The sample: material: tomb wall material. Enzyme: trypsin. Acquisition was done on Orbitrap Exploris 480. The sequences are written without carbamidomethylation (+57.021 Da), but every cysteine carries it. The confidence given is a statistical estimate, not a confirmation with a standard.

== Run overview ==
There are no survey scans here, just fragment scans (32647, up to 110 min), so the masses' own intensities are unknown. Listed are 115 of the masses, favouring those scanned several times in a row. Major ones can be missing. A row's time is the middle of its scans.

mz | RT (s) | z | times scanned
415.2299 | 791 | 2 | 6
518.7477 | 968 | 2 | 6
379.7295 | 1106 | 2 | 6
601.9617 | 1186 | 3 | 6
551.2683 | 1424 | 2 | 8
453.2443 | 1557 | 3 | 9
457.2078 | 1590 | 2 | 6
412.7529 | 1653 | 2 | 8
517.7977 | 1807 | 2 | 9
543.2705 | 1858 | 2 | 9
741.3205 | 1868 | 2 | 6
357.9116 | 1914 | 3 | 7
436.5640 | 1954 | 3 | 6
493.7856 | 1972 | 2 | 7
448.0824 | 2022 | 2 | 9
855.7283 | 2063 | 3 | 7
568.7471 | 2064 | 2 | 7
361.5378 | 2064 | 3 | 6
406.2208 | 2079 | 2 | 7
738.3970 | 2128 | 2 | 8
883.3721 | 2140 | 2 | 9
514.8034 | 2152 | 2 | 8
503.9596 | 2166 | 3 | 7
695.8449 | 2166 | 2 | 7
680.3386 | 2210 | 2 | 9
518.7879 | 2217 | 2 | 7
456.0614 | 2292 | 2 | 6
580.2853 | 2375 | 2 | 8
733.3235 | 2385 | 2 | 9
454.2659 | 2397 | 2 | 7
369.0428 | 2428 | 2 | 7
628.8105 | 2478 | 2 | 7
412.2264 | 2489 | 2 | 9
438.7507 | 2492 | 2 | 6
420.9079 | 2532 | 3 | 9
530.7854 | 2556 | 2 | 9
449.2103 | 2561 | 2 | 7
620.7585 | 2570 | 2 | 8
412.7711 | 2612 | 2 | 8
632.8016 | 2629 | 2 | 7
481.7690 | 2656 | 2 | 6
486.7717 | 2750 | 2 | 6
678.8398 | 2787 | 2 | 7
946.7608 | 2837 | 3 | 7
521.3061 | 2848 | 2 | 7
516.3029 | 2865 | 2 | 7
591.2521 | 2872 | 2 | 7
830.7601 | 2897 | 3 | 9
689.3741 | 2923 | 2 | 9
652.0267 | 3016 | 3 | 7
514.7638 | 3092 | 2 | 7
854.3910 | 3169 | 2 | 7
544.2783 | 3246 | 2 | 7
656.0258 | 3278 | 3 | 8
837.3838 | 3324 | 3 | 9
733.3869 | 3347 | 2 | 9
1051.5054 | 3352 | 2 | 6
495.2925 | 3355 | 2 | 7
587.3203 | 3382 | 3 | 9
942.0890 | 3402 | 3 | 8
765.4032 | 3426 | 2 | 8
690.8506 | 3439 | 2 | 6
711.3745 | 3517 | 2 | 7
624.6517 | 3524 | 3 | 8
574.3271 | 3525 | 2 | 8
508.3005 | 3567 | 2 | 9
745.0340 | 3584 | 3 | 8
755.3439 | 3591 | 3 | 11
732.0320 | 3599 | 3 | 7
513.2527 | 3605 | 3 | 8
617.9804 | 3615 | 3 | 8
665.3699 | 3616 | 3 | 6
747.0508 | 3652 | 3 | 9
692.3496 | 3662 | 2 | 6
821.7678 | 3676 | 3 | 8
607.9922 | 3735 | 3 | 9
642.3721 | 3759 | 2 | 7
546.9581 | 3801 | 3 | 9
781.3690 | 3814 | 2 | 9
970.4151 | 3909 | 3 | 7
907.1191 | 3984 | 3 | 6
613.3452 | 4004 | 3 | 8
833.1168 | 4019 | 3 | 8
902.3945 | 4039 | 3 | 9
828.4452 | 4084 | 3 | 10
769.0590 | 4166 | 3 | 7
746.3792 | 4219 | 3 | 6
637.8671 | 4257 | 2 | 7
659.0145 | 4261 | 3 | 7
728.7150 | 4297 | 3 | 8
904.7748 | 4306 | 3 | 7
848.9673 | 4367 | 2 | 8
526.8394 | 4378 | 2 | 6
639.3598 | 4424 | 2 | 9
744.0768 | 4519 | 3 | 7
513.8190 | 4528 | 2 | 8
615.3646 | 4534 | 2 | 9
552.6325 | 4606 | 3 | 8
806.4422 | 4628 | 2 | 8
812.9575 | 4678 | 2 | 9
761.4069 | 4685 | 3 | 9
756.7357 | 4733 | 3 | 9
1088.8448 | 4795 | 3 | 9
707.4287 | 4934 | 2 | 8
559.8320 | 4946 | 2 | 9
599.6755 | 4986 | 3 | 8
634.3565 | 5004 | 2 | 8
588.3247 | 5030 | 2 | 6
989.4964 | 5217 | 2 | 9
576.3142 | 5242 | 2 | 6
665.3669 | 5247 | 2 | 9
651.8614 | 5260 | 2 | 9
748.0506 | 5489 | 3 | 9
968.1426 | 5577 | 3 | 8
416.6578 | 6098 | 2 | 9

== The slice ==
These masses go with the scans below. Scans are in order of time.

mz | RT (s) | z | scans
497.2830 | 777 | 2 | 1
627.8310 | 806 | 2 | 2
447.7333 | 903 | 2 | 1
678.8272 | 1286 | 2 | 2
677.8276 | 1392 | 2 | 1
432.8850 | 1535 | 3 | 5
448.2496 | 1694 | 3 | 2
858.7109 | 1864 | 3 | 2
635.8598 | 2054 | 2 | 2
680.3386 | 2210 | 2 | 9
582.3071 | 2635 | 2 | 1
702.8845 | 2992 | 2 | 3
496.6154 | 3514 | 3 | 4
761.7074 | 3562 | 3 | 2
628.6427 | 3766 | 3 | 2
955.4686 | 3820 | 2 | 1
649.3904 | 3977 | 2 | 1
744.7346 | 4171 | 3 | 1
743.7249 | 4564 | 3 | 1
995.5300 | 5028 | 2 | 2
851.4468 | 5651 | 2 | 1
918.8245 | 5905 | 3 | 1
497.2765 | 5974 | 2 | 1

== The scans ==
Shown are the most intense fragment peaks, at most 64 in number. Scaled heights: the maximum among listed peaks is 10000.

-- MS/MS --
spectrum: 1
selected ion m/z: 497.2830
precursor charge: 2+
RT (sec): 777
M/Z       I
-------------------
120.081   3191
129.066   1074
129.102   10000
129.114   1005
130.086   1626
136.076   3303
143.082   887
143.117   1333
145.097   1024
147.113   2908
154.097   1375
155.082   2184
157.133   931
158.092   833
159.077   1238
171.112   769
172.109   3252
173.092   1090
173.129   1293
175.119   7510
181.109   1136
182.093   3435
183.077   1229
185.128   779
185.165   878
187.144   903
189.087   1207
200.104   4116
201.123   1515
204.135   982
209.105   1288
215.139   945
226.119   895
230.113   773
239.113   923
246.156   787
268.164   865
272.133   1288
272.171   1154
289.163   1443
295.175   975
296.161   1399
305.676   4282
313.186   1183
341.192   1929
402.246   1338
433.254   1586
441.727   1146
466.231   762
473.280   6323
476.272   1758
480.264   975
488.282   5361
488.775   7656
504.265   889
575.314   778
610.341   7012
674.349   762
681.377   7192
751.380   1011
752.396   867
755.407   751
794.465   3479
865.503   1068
Candidate sequences:
#1 QALAHAGVAR (0.99)
Interpreted peaks:
m/z 129.066: int(AG)
m/z 129.114: imm(R)
m/z 143.117: int(VA-CO)
m/z 157.133: int(AL-CO)
m/z 158.092: y(1)-NH3+
m/z 171.112: int(VA)
m/z 172.109: a(2)+
m/z 175.119: y(1)+
m/z 181.109: int(AH-CO)
m/z 182.093: b(2)-H2O+
m/z 183.077: b(2)-NH3+
m/z 185.128: int(AL)
m/z 200.104: b(2)+
m/z 209.105: int(AH)
m/z 246.156: y(2)+
m/z 295.175: b(3)-H2O+
m/z 296.161: b(3)-NH3+
m/z 305.676: y(6)++
m/z 313.186: b(3)+
m/z 341.192: y(7)++
m/z 402.246: y(4)+
m/z 433.254: y(9)++
m/z 473.280: y(5)+
m/z 488.282: precursor-H2O++
m/z 488.775: precursor-NH3++
m/z 504.265: b(5)-NH3+
m/z 610.341: y(6)+
m/z 681.377: y(7)+
m/z 794.465: y(8)+
m/z 865.503: y(9)+

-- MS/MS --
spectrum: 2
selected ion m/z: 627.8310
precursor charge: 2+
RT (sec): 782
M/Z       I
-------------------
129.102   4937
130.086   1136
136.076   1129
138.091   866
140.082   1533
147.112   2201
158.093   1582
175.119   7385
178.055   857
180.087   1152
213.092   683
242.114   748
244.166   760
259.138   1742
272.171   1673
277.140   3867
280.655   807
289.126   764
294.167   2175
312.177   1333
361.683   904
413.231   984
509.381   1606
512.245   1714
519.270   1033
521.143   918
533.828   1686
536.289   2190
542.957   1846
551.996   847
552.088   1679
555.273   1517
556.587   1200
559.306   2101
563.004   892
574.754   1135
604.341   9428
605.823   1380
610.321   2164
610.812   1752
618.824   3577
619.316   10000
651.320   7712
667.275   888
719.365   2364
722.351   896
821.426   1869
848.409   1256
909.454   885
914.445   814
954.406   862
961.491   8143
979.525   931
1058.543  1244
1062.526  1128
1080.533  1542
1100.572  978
Candidate sequences:
#1 HRIEDAVSATR (0.99)
Interpreted peaks:
m/z 158.093: y(1)-NH3+
m/z 175.119: y(1)+
m/z 259.138: y(2)-NH3+
m/z 277.140: b(2)-NH3+
m/z 294.167: b(2)+
m/z 361.683: b(6)++
m/z 519.270: b(4)-NH3+
m/z 536.289: b(4)+
m/z 559.306: y(10)++
m/z 604.341: y(6)+
m/z 618.824: precursor-H2O++
m/z 619.316: precursor-NH3++
m/z 651.320: b(5)+
m/z 719.365: y(7)+
m/z 722.351: b(6)+
m/z 821.426: b(7)+
m/z 848.409: y(8)+
m/z 961.491: y(9)+
m/z 1062.526: b(10)-H2O+
m/z 1080.533: b(10)+
m/z 1100.572: y(10)-NH3+

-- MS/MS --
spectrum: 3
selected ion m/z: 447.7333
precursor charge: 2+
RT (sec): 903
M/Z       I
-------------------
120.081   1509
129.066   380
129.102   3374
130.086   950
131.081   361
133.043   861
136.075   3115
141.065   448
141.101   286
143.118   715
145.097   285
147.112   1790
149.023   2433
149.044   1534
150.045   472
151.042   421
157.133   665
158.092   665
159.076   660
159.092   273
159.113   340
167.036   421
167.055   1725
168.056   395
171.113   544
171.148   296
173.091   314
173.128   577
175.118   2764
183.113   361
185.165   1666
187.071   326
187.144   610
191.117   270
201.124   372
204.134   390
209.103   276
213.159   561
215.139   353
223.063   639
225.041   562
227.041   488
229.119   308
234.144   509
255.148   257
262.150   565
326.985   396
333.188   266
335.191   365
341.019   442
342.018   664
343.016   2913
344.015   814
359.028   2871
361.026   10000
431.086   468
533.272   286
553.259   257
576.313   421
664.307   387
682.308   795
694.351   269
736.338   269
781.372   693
Candidate sequences:
#1 IVEMSTSK (0.90)
Interpreted peaks:
m/z 129.102: y(1)-H2O+
m/z 130.086: y(1)-NH3+
m/z 147.112: y(1)+
m/z 185.165: a(2)+
m/z 213.159: b(2)+
m/z 234.144: y(2)+
m/z 335.191: y(3)+
m/z 553.259: y(5)+
m/z 682.308: y(6)+
m/z 781.372: y(7)+

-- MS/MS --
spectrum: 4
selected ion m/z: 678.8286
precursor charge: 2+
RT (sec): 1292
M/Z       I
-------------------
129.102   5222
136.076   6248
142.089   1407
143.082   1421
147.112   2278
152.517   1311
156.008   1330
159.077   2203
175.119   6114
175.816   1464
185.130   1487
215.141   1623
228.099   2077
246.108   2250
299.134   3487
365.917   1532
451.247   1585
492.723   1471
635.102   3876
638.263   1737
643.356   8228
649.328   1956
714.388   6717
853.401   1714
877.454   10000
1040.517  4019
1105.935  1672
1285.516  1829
Candidate sequences:
#1 TGSAYYAPSAAAAR (0.99)
Interpreted peaks:
m/z 136.076: imm(Y)
m/z 143.082: int(AA)
m/z 159.077: b(2)+
m/z 175.119: y(1)+
m/z 228.099: b(3)-H2O+
m/z 246.108: b(3)+
m/z 299.134: b(4)-H2O+
m/z 643.356: y(7)+
m/z 714.388: y(8)+
m/z 877.454: y(9)+
m/z 1040.517: y(10)+

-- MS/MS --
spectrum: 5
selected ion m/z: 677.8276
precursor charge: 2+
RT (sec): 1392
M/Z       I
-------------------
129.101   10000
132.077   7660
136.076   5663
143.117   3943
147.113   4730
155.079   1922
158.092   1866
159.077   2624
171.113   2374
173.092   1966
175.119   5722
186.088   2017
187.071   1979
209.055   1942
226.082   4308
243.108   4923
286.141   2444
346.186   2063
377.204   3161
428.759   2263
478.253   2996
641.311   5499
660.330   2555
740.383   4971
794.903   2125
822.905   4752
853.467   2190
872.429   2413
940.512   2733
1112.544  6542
Candidate sequences:
#1 NQGDSLVYTTEK (0.99)
Interpreted peaks:
m/z 129.101: y(1)-H2O+
m/z 136.076: imm(Y)
m/z 147.113: y(1)+
m/z 158.092: int(QG-CO)
m/z 186.088: int(QG)
m/z 226.082: b(2)-NH3+
m/z 243.108: b(2)+
m/z 377.204: y(3)+
m/z 478.253: y(4)+
m/z 641.311: y(5)+
m/z 740.383: y(6)+
m/z 853.467: y(7)+
m/z 940.512: y(8)+
m/z 1112.544: y(10)+

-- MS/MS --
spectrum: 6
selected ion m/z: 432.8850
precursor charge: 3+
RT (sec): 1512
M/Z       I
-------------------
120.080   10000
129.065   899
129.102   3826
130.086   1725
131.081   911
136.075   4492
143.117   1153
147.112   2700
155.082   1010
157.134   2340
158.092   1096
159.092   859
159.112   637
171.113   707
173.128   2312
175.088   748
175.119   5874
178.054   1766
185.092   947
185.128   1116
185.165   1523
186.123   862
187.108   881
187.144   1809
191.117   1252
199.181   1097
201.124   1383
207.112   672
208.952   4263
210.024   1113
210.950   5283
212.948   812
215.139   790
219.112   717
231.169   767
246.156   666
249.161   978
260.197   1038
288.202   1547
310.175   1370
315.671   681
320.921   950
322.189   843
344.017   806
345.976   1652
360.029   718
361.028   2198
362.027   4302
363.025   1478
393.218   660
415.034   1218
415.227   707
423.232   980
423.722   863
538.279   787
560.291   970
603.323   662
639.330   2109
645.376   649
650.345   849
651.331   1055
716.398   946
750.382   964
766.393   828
Candidate sequences: unidentified

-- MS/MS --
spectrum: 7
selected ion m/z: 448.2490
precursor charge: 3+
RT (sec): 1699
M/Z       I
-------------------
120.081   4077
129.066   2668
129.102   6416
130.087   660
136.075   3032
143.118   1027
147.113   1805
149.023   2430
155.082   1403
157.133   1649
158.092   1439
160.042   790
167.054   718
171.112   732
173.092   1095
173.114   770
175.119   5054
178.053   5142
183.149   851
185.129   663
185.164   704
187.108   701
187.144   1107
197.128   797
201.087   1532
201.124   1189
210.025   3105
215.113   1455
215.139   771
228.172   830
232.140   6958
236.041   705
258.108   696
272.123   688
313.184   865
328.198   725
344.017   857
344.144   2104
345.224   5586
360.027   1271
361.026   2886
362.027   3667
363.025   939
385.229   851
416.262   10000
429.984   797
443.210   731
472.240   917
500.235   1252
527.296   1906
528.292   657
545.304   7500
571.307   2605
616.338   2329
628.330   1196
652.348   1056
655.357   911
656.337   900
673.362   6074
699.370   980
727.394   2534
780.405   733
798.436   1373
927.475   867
Candidate sequences: unknown

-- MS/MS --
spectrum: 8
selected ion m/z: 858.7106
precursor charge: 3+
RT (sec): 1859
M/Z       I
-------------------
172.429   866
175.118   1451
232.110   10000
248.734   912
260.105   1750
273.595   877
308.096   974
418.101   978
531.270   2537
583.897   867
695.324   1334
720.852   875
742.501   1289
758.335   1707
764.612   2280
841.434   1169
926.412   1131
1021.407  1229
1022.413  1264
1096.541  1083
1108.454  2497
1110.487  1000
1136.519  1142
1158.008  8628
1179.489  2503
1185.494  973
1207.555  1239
Candidate sequences:
#1 CVPCRPCGPTPLASSCNEPCVR (0.90)
Interpreted peaks:
m/z 175.118: y(1)+
m/z 232.110: a(2)+
m/z 260.105: b(2)+
m/z 531.270: y(4)+
m/z 695.324: y(12)++
m/z 1021.407: y(8)+
m/z 1022.413: b(18)++
m/z 1108.454: y(9)+
m/z 1158.008: y(20)++
m/z 1179.489: y(10)+
m/z 1185.494: b(10)+
m/z 1207.555: y(21)++

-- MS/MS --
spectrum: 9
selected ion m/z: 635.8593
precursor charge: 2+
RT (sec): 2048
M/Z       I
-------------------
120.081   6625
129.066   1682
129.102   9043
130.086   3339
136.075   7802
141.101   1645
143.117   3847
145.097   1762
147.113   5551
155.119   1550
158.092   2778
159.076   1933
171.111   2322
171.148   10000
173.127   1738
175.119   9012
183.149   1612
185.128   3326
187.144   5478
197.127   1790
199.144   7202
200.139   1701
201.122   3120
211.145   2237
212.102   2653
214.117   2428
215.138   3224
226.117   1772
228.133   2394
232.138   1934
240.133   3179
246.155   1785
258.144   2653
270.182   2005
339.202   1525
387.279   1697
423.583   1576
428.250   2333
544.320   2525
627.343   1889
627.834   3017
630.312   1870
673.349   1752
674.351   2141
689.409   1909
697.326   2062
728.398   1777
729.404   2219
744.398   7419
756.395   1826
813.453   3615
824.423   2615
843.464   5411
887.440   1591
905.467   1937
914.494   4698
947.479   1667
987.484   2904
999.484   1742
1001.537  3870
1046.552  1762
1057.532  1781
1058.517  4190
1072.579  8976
Candidate sequences:
#1 VVASAVAE(me)GVQAR (0.25)
#2 other (0.75)
Interpreted peaks:
m/z 158.092: y(1)-NH3+
m/z 171.148: a(2)+
m/z 175.119: y(1)+
m/z 199.144: b(2)+
m/z 240.133: int(VAS-H2O)
m/z 246.155: y(2)+
m/z 258.144: int(VAS)
m/z 270.182: b(3)+
m/z 339.202: b(4)-H2O+
m/z 428.250: b(5)+
m/z 627.343: precursor-NH3++
m/z 744.398: y(7)+
m/z 843.464: y(8)+
m/z 914.494: y(9)+
m/z 1001.537: y(10)+
m/z 1072.579: y(11)+

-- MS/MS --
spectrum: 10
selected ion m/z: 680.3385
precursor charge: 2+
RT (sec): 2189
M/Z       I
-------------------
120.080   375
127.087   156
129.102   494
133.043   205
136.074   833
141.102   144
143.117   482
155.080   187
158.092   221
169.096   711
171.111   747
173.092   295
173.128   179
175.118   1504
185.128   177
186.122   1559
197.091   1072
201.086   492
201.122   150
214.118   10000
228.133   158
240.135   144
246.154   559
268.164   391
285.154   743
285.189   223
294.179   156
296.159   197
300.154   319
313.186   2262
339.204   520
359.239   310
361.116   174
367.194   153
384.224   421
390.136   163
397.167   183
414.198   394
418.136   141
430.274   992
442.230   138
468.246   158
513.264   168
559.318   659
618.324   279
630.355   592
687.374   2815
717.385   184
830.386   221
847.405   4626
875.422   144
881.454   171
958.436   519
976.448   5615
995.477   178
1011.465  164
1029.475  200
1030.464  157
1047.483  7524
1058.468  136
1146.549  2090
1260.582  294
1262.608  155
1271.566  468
Candidate sequences:
#1 VNVAECGAEALAR (0.99)
Interpreted peaks:
m/z 133.043: imm(C(cam))
m/z 143.117: int(VA-CO)
m/z 158.092: y(1)-NH3+
m/z 171.111: int(VA)
m/z 173.092: int(AE-CO)
m/z 175.118: y(1)+
m/z 185.128: int(AL)
m/z 186.122: a(2)+
m/z 197.091: b(2)-NH3+
m/z 201.086: int(AE)
m/z 214.118: b(2)+
m/z 246.154: y(2)+
m/z 285.154: int(NVA)
m/z 285.189: a(3)+
m/z 296.159: b(3)-NH3+
m/z 300.154: int(VAE)
m/z 313.186: b(3)+
m/z 359.239: y(3)+
m/z 361.116: int(AEC)
m/z 367.194: b(4)-NH3+
m/z 384.224: b(4)+
m/z 414.198: int(NVAE)
m/z 418.136: int(AECG)
m/z 430.274: y(4)+
m/z 513.264: b(5)+
m/z 559.318: y(5)+
m/z 630.355: y(6)+
m/z 687.374: y(7)+
m/z 830.386: y(8)-NH3+
m/z 847.405: y(8)+
m/z 958.436: y(9)-H2O+
m/z 976.448: y(9)+
m/z 1029.475: y(10)-H2O+
m/z 1030.464: y(10)-NH3+
m/z 1047.483: y(10)+
m/z 1146.549: y(11)+
m/z 1260.582: y(12)+

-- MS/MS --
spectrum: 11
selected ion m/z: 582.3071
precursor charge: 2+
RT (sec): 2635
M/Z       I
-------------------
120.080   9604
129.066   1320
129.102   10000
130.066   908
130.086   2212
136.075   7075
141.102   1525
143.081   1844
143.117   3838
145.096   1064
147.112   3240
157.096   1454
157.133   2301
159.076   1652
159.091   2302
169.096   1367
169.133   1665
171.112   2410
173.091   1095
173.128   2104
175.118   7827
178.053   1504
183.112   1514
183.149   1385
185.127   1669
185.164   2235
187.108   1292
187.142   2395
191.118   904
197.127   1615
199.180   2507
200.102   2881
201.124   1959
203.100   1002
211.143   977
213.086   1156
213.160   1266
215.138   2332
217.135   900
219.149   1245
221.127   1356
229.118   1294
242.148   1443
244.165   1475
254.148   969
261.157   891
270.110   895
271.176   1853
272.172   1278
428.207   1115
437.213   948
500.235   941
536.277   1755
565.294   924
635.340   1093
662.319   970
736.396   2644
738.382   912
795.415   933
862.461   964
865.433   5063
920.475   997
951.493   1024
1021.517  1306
Candidate sequences:
#1 AAGVETVVFDR (0.75)
#2 AAGIDTVVFDR (0.20)
Interpreted peaks (first sequence):
m/z 120.080: imm(F)
m/z 143.081: b(2)+
m/z 175.118: y(1)+
m/z 200.102: b(3)+
m/z 428.207: b(5)+
m/z 437.213: y(3)+
m/z 536.277: y(4)+
m/z 635.340: y(5)+
m/z 736.396: y(6)+
m/z 865.433: y(7)+
m/z 1021.517: y(9)+

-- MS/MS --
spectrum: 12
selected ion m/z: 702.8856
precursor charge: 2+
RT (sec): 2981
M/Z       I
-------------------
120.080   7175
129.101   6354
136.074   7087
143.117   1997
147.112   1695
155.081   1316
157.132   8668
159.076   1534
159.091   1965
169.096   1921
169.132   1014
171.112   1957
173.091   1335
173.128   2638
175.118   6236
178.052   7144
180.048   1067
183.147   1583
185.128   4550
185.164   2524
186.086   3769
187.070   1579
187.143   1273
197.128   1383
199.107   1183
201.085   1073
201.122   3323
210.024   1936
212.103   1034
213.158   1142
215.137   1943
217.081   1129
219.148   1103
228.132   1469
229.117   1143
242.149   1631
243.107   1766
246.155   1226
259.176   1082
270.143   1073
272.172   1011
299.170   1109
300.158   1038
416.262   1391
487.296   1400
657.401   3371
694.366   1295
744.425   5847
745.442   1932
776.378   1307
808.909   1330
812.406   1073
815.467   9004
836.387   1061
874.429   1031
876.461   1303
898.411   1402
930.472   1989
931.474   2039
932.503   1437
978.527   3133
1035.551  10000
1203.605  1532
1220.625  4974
Candidate sequences:
#1 AIGQGYASGLAGIAR (0.99)
Interpreted peaks:
m/z 136.074: imm(Y)
m/z 143.117: int(IG-CO)
m/z 157.132: a(2)+
m/z 159.076: int(AS)
m/z 171.112: int(IG)
m/z 175.118: y(1)+
m/z 185.128: b(2)+
m/z 186.086: int(GQ)
m/z 242.149: b(3)+
m/z 243.107: int(GQG)
m/z 246.155: y(2)+
m/z 299.170: int(IGQ)
m/z 416.262: y(4)+
m/z 487.296: y(5)+
m/z 657.401: y(7)+
m/z 694.366: precursor-NH3++
m/z 744.425: y(8)+
m/z 815.467: y(9)+
m/z 978.527: y(10)+
m/z 1035.551: y(11)+
m/z 1203.605: y(13)-NH3+
m/z 1220.625: y(13)+

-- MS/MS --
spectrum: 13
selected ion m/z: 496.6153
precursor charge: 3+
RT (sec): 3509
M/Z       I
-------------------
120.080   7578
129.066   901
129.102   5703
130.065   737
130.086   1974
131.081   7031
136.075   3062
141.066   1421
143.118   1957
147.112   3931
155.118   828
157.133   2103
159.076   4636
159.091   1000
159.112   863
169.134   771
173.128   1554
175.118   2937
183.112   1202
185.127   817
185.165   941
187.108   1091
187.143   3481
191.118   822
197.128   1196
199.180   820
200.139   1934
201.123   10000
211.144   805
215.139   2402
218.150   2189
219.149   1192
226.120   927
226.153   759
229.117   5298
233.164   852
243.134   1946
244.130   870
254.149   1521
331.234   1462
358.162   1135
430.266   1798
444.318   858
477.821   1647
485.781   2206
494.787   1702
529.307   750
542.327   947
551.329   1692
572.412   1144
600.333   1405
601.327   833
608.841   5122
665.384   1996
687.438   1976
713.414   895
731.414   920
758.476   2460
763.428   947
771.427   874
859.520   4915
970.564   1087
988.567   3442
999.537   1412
Candidate sequences:
#1 GTLDLETADKLLAK (0.99)
Interpreted peaks:
m/z 129.102: y(1)-H2O+
m/z 130.086: y(1)-NH3+
m/z 131.081: a(2)+
m/z 141.066: b(2)-H2O+
m/z 147.112: y(1)+
m/z 157.133: int(LA-CO)
m/z 159.076: b(2)+
m/z 185.127: int(LA)
m/z 187.143: int(TL-CO)
m/z 197.128: int(TL-H2O)
m/z 200.139: y(2)-H2O+
m/z 201.123: y(2)-NH3+
m/z 215.139: int(TL)
m/z 218.150: y(2)+
m/z 229.117: int(LD)
m/z 243.134: int(LE)
m/z 244.130: int(DK)
m/z 254.149: b(3)-H2O+
m/z 331.234: y(3)+
m/z 358.162: int(DLE)
m/z 430.266: y(8)++
m/z 444.318: y(4)+
m/z 485.781: y(9)-H2O++
m/z 494.787: y(9)++
m/z 542.327: y(10)-H2O++
m/z 551.329: y(10)++
m/z 572.412: y(5)+
m/z 600.333: y(11)-NH3++
m/z 608.841: y(11)++
m/z 665.384: y(12)++
m/z 687.438: y(6)+
m/z 758.476: y(7)+
m/z 859.520: y(8)+
m/z 970.564: y(9)-H2O+
m/z 988.567: y(9)+

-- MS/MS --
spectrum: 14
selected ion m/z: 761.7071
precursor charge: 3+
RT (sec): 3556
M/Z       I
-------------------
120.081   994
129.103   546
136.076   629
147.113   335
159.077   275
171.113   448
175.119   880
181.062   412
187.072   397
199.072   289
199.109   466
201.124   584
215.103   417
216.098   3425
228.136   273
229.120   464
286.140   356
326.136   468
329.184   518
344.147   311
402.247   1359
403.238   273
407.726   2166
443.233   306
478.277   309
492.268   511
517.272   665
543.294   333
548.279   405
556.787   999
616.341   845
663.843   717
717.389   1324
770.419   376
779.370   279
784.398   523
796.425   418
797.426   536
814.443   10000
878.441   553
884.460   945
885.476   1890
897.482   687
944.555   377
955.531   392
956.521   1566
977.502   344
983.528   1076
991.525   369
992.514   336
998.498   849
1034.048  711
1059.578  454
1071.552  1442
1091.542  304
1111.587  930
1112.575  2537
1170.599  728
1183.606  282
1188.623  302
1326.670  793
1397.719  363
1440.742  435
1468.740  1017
Candidate sequences: no peptide assigned
Part of the spectrum fits: SQLGDRLNVEVDAAPTVDLNR, charge 3, m/z 761.39; its peaks: y(1)+ 175.119, b(2)+ 216.098, b(3)+ 329.184, y(3)+ 402.247, y(4)+ 517.272, y(5)+ 616.341, y(6)+ 717.389, b(7)+ 770.419, y(7)+ 814.443, b(8)+ 884.460, y(8)+ 885.476, y(9)+ 956.521, b(9)+ 983.528, b(10)+ 1112.575, b(12)+ 1326.670, b(14)+ 1468.740

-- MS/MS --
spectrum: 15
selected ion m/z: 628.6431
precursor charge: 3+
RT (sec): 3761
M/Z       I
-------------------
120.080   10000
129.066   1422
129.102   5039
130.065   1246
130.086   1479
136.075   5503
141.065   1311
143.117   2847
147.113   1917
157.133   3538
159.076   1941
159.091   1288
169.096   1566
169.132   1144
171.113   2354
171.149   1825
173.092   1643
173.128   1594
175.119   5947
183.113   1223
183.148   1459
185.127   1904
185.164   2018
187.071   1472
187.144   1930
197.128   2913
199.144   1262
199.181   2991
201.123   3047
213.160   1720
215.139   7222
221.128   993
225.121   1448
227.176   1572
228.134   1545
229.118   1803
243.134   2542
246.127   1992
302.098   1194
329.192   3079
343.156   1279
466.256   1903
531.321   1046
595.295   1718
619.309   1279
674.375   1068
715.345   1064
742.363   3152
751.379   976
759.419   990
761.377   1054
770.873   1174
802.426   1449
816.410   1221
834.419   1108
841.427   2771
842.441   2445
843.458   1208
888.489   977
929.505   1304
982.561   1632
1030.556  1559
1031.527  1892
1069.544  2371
Candidate sequences:
#1 ELTGGEDIDIVFEHPGR (0.99)
Interpreted peaks:
m/z 120.080: imm(F)
m/z 175.119: y(1)+
m/z 215.139: a(2)+
m/z 225.121: b(2)-H2O+
m/z 243.134: b(2)+
m/z 302.098: int(GED)
m/z 329.192: y(3)+
m/z 466.256: y(4)+
m/z 595.295: y(5)+
m/z 742.363: y(6)+
m/z 770.873: y(14)++
m/z 841.427: y(7)+
m/z 1069.544: y(9)+

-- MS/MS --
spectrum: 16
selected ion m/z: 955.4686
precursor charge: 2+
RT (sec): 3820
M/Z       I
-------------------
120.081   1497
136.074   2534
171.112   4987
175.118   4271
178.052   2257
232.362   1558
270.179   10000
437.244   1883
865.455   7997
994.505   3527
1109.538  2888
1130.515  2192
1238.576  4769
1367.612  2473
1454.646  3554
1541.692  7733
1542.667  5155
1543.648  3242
Candidate sequences:
#1 GLVVSSEEDEPVTMYVR (0.99)
Interpreted peaks:
m/z 136.074: imm(Y)
m/z 171.112: b(2)+
m/z 175.118: y(1)+
m/z 270.179: b(3)+
m/z 437.244: y(3)+
m/z 865.455: y(7)+
m/z 994.505: y(8)+
m/z 1109.538: y(9)+
m/z 1238.576: y(10)+
m/z 1367.612: y(11)+
m/z 1454.646: y(12)+
m/z 1541.692: y(13)+

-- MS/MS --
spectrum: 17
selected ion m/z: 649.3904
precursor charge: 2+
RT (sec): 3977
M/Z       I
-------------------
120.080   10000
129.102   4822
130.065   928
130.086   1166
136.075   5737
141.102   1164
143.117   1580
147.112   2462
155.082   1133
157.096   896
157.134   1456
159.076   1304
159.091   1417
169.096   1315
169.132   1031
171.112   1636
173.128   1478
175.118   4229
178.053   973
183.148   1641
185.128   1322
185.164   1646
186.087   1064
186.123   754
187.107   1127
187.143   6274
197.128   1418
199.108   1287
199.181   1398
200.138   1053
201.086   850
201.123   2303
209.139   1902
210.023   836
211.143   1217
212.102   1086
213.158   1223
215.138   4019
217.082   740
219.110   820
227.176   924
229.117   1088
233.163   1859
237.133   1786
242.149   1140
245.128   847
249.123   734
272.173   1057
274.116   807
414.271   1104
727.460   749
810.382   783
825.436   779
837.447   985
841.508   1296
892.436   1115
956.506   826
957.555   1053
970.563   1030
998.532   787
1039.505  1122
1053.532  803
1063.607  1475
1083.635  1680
Candidate sequences:
#1 TILENVTLGPIK (0.99)
Interpreted peaks:
m/z 129.102: y(1)-H2O+
m/z 130.086: y(1)-NH3+
m/z 147.112: y(1)+
m/z 187.143: a(2)+
m/z 197.128: b(2)-H2O+
m/z 215.138: b(2)+
m/z 414.271: y(4)+
m/z 727.460: y(7)+
m/z 841.508: y(8)+
m/z 970.563: y(9)+
m/z 1083.635: y(10)+

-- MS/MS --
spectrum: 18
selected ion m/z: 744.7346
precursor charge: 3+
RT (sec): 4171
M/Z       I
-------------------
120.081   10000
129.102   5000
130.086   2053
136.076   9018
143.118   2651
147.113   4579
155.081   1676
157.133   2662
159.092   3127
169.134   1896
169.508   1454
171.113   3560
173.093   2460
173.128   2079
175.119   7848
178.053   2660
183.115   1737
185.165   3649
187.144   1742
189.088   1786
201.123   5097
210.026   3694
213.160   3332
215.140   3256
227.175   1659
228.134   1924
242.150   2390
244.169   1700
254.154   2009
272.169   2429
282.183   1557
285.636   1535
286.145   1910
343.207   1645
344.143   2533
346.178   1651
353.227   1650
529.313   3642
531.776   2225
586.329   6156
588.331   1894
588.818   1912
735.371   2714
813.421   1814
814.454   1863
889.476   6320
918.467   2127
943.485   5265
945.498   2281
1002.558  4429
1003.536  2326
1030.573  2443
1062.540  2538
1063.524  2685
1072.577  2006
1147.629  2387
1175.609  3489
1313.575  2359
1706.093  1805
Candidate sequences:
#1 LPMVLGHEGAGIIEEVGPGVTR with an M+1 precursor (0.90)
Interpreted peaks:
m/z 175.119: y(1)+
m/z 242.150: int(AGI)
m/z 343.207: y(7)++
m/z 529.313: y(5)+
m/z 531.776: b(11)++
m/z 586.329: y(6)+
m/z 814.454: y(8)+
m/z 943.485: y(9)+
m/z 945.498: y(19)++
m/z 1062.540: b(11)+
m/z 1147.629: a(12)+
m/z 1175.609: b(12)+

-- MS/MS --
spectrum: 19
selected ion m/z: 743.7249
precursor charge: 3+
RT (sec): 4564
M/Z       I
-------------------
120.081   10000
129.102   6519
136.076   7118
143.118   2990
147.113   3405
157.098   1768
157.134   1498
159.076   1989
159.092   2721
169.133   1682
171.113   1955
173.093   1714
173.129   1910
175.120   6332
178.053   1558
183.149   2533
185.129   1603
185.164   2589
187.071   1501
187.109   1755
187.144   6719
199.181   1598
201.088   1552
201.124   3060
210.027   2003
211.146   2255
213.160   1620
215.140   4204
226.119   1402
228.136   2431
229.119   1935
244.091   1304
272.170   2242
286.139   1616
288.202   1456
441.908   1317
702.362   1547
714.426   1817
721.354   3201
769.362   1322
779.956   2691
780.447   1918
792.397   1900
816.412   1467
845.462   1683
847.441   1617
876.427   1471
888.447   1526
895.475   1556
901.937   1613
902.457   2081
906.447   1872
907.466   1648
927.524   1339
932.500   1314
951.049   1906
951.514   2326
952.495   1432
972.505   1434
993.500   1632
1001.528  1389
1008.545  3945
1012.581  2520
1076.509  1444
Candidate sequences: unknown

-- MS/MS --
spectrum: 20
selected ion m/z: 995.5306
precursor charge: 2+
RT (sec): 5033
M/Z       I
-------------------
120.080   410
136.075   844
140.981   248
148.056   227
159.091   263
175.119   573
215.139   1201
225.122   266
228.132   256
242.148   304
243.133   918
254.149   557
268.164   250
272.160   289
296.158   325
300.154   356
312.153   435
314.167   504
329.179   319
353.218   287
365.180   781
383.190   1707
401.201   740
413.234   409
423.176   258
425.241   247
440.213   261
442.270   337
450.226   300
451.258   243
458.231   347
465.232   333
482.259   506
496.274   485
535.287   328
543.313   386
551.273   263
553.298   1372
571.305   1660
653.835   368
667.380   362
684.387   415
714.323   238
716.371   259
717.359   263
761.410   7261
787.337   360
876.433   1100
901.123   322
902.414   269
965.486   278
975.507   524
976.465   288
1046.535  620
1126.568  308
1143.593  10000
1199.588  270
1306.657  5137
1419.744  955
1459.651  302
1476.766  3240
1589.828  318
Candidate sequences:
#1 EIASLGIYPAVDPLTSTSR (0.99)
Interpreted peaks:
m/z 136.075: imm(Y)
m/z 175.119: y(1)+
m/z 215.139: a(2)+
m/z 225.122: b(2)-H2O+
m/z 243.133: b(2)+
m/z 254.149: int(IAS-H2O)
m/z 268.164: int(PAV)
m/z 272.160: int(IAS)
m/z 296.158: b(3)-H2O+
m/z 312.153: int(VDP)
m/z 314.167: b(3)+
m/z 329.179: int(ASLG)
m/z 383.190: b(4)-H2O+
m/z 401.201: b(4)+
m/z 450.226: y(4)+
m/z 496.274: b(5)-H2O+
m/z 543.313: a(6)+
m/z 551.273: y(5)+
m/z 553.298: b(6)-H2O+
m/z 571.305: b(6)+
m/z 653.835: y(12)++
m/z 684.387: b(7)+
m/z 761.410: y(7)+
m/z 876.433: y(8)+
m/z 975.507: y(9)+
m/z 1046.535: y(10)+
m/z 1126.568: y(11)-NH3+
m/z 1143.593: y(11)+
m/z 1306.657: y(12)+
m/z 1419.744: y(13)+
m/z 1476.766: y(14)+
m/z 1589.828: y(15)+

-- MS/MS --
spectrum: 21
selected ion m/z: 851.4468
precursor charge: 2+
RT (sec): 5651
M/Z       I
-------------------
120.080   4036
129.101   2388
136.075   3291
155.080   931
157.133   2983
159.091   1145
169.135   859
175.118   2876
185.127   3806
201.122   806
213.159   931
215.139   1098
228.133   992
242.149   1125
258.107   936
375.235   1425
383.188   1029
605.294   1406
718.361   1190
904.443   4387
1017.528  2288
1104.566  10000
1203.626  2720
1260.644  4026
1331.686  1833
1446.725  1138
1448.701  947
Candidate sequences:
#1 ALADAGVSIWLDDLSR (0.99)
Interpreted peaks:
m/z 157.133: a(2)+
m/z 159.091: imm(W)
m/z 175.118: y(1)+
m/z 185.127: b(2)+
m/z 201.122: int(SI)
m/z 228.133: int(AGV)
m/z 258.107: int(ADA)
m/z 375.235: y(3)+
m/z 605.294: y(5)+
m/z 718.361: y(6)+
m/z 904.443: y(7)+
m/z 1017.528: y(8)+
m/z 1104.566: y(9)+
m/z 1203.626: y(10)+
m/z 1260.644: y(11)+
m/z 1331.686: y(12)+
m/z 1446.725: y(13)+

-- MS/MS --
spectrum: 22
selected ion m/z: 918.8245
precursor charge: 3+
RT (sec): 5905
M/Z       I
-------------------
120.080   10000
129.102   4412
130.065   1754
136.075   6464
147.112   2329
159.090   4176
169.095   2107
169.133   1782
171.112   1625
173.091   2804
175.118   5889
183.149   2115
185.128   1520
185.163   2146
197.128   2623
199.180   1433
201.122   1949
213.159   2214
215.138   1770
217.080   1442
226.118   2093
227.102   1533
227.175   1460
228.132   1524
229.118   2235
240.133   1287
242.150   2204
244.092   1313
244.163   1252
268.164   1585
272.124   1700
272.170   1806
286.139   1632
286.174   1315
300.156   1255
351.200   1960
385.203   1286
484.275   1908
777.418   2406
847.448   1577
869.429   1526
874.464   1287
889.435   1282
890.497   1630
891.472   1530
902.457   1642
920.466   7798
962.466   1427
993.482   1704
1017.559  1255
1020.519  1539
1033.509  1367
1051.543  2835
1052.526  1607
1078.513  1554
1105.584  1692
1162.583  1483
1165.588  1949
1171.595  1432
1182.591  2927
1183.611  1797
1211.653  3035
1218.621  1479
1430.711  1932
Candidate sequences:
#1 GVDLVIGFNTPSYTALSQIAAQGVGFK with an M+1 precursor (0.80)
#2 other (0.20)
Interpreted peaks:
m/z 120.080: imm(F)
m/z 129.102: a(2)+
m/z 136.075: imm(Y)
m/z 147.112: y(1)+
m/z 268.164: int(TAL-H2O)
m/z 272.124: b(3)+
m/z 286.139: int(TPS)
m/z 286.174: int(TAL)
m/z 351.200: y(3)+
m/z 385.203: b(4)+
m/z 484.275: b(5)+
m/z 777.418: y(8)+
m/z 890.497: y(9)+
m/z 1105.584: y(11)+
m/z 1182.591: b(12)-H2O+
m/z 1183.611: b(12)-NH3+

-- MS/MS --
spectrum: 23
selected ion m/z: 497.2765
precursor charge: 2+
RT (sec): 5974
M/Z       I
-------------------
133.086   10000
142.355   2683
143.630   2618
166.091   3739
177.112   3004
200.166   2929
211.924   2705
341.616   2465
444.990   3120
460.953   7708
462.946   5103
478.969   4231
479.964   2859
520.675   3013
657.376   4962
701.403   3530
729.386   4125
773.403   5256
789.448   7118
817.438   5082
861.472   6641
Candidate sequences:
#1 FGINLMLVS (0.60)
#2 other (0.40)
Interpreted peaks:
m/z 789.448: b(7)+

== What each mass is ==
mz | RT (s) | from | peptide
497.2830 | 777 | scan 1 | QALAHAGVAR
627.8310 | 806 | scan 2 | HRIEDAVSATR
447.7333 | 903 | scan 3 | IVEMSTSK
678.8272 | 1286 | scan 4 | TGSAYYAPSAAAAR
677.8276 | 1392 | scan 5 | NQGDSLVYTTEK
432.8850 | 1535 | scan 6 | unlabelled
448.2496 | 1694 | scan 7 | unlabelled
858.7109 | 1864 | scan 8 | CVPCRPCGPTPLASSCNEPCVR
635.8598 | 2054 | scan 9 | VVASAVAE(me)GVQAR (only a guess)
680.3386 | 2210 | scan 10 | VNVAECGAEALAR
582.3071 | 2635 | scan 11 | AAGVETVVFDR (uncertain)
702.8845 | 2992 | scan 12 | AIGQGYASGLAGIAR
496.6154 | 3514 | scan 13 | GTLDLETADKLLAK
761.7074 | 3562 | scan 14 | unlabelled
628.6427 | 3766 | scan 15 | ELTGGEDIDIVFEHPGR
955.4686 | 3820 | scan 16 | GLVVSSEEDEPVTMYVR
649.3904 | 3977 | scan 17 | TILENVTLGPIK
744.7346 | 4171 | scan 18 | LPMVLGHEGAGIIEEVGPGVTR with an M+1 precursor
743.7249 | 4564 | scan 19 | unlabelled
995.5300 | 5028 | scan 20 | EIASLGIYPAVDPLTSTSR
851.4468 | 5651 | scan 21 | ALADAGVSIWLDDLSR
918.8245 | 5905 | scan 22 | GVDLVIGFNTPSYTALSQIAAQGVGFK with an M+1 precursor (uncertain)
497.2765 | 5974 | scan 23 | FGINLMLVS (uncertain)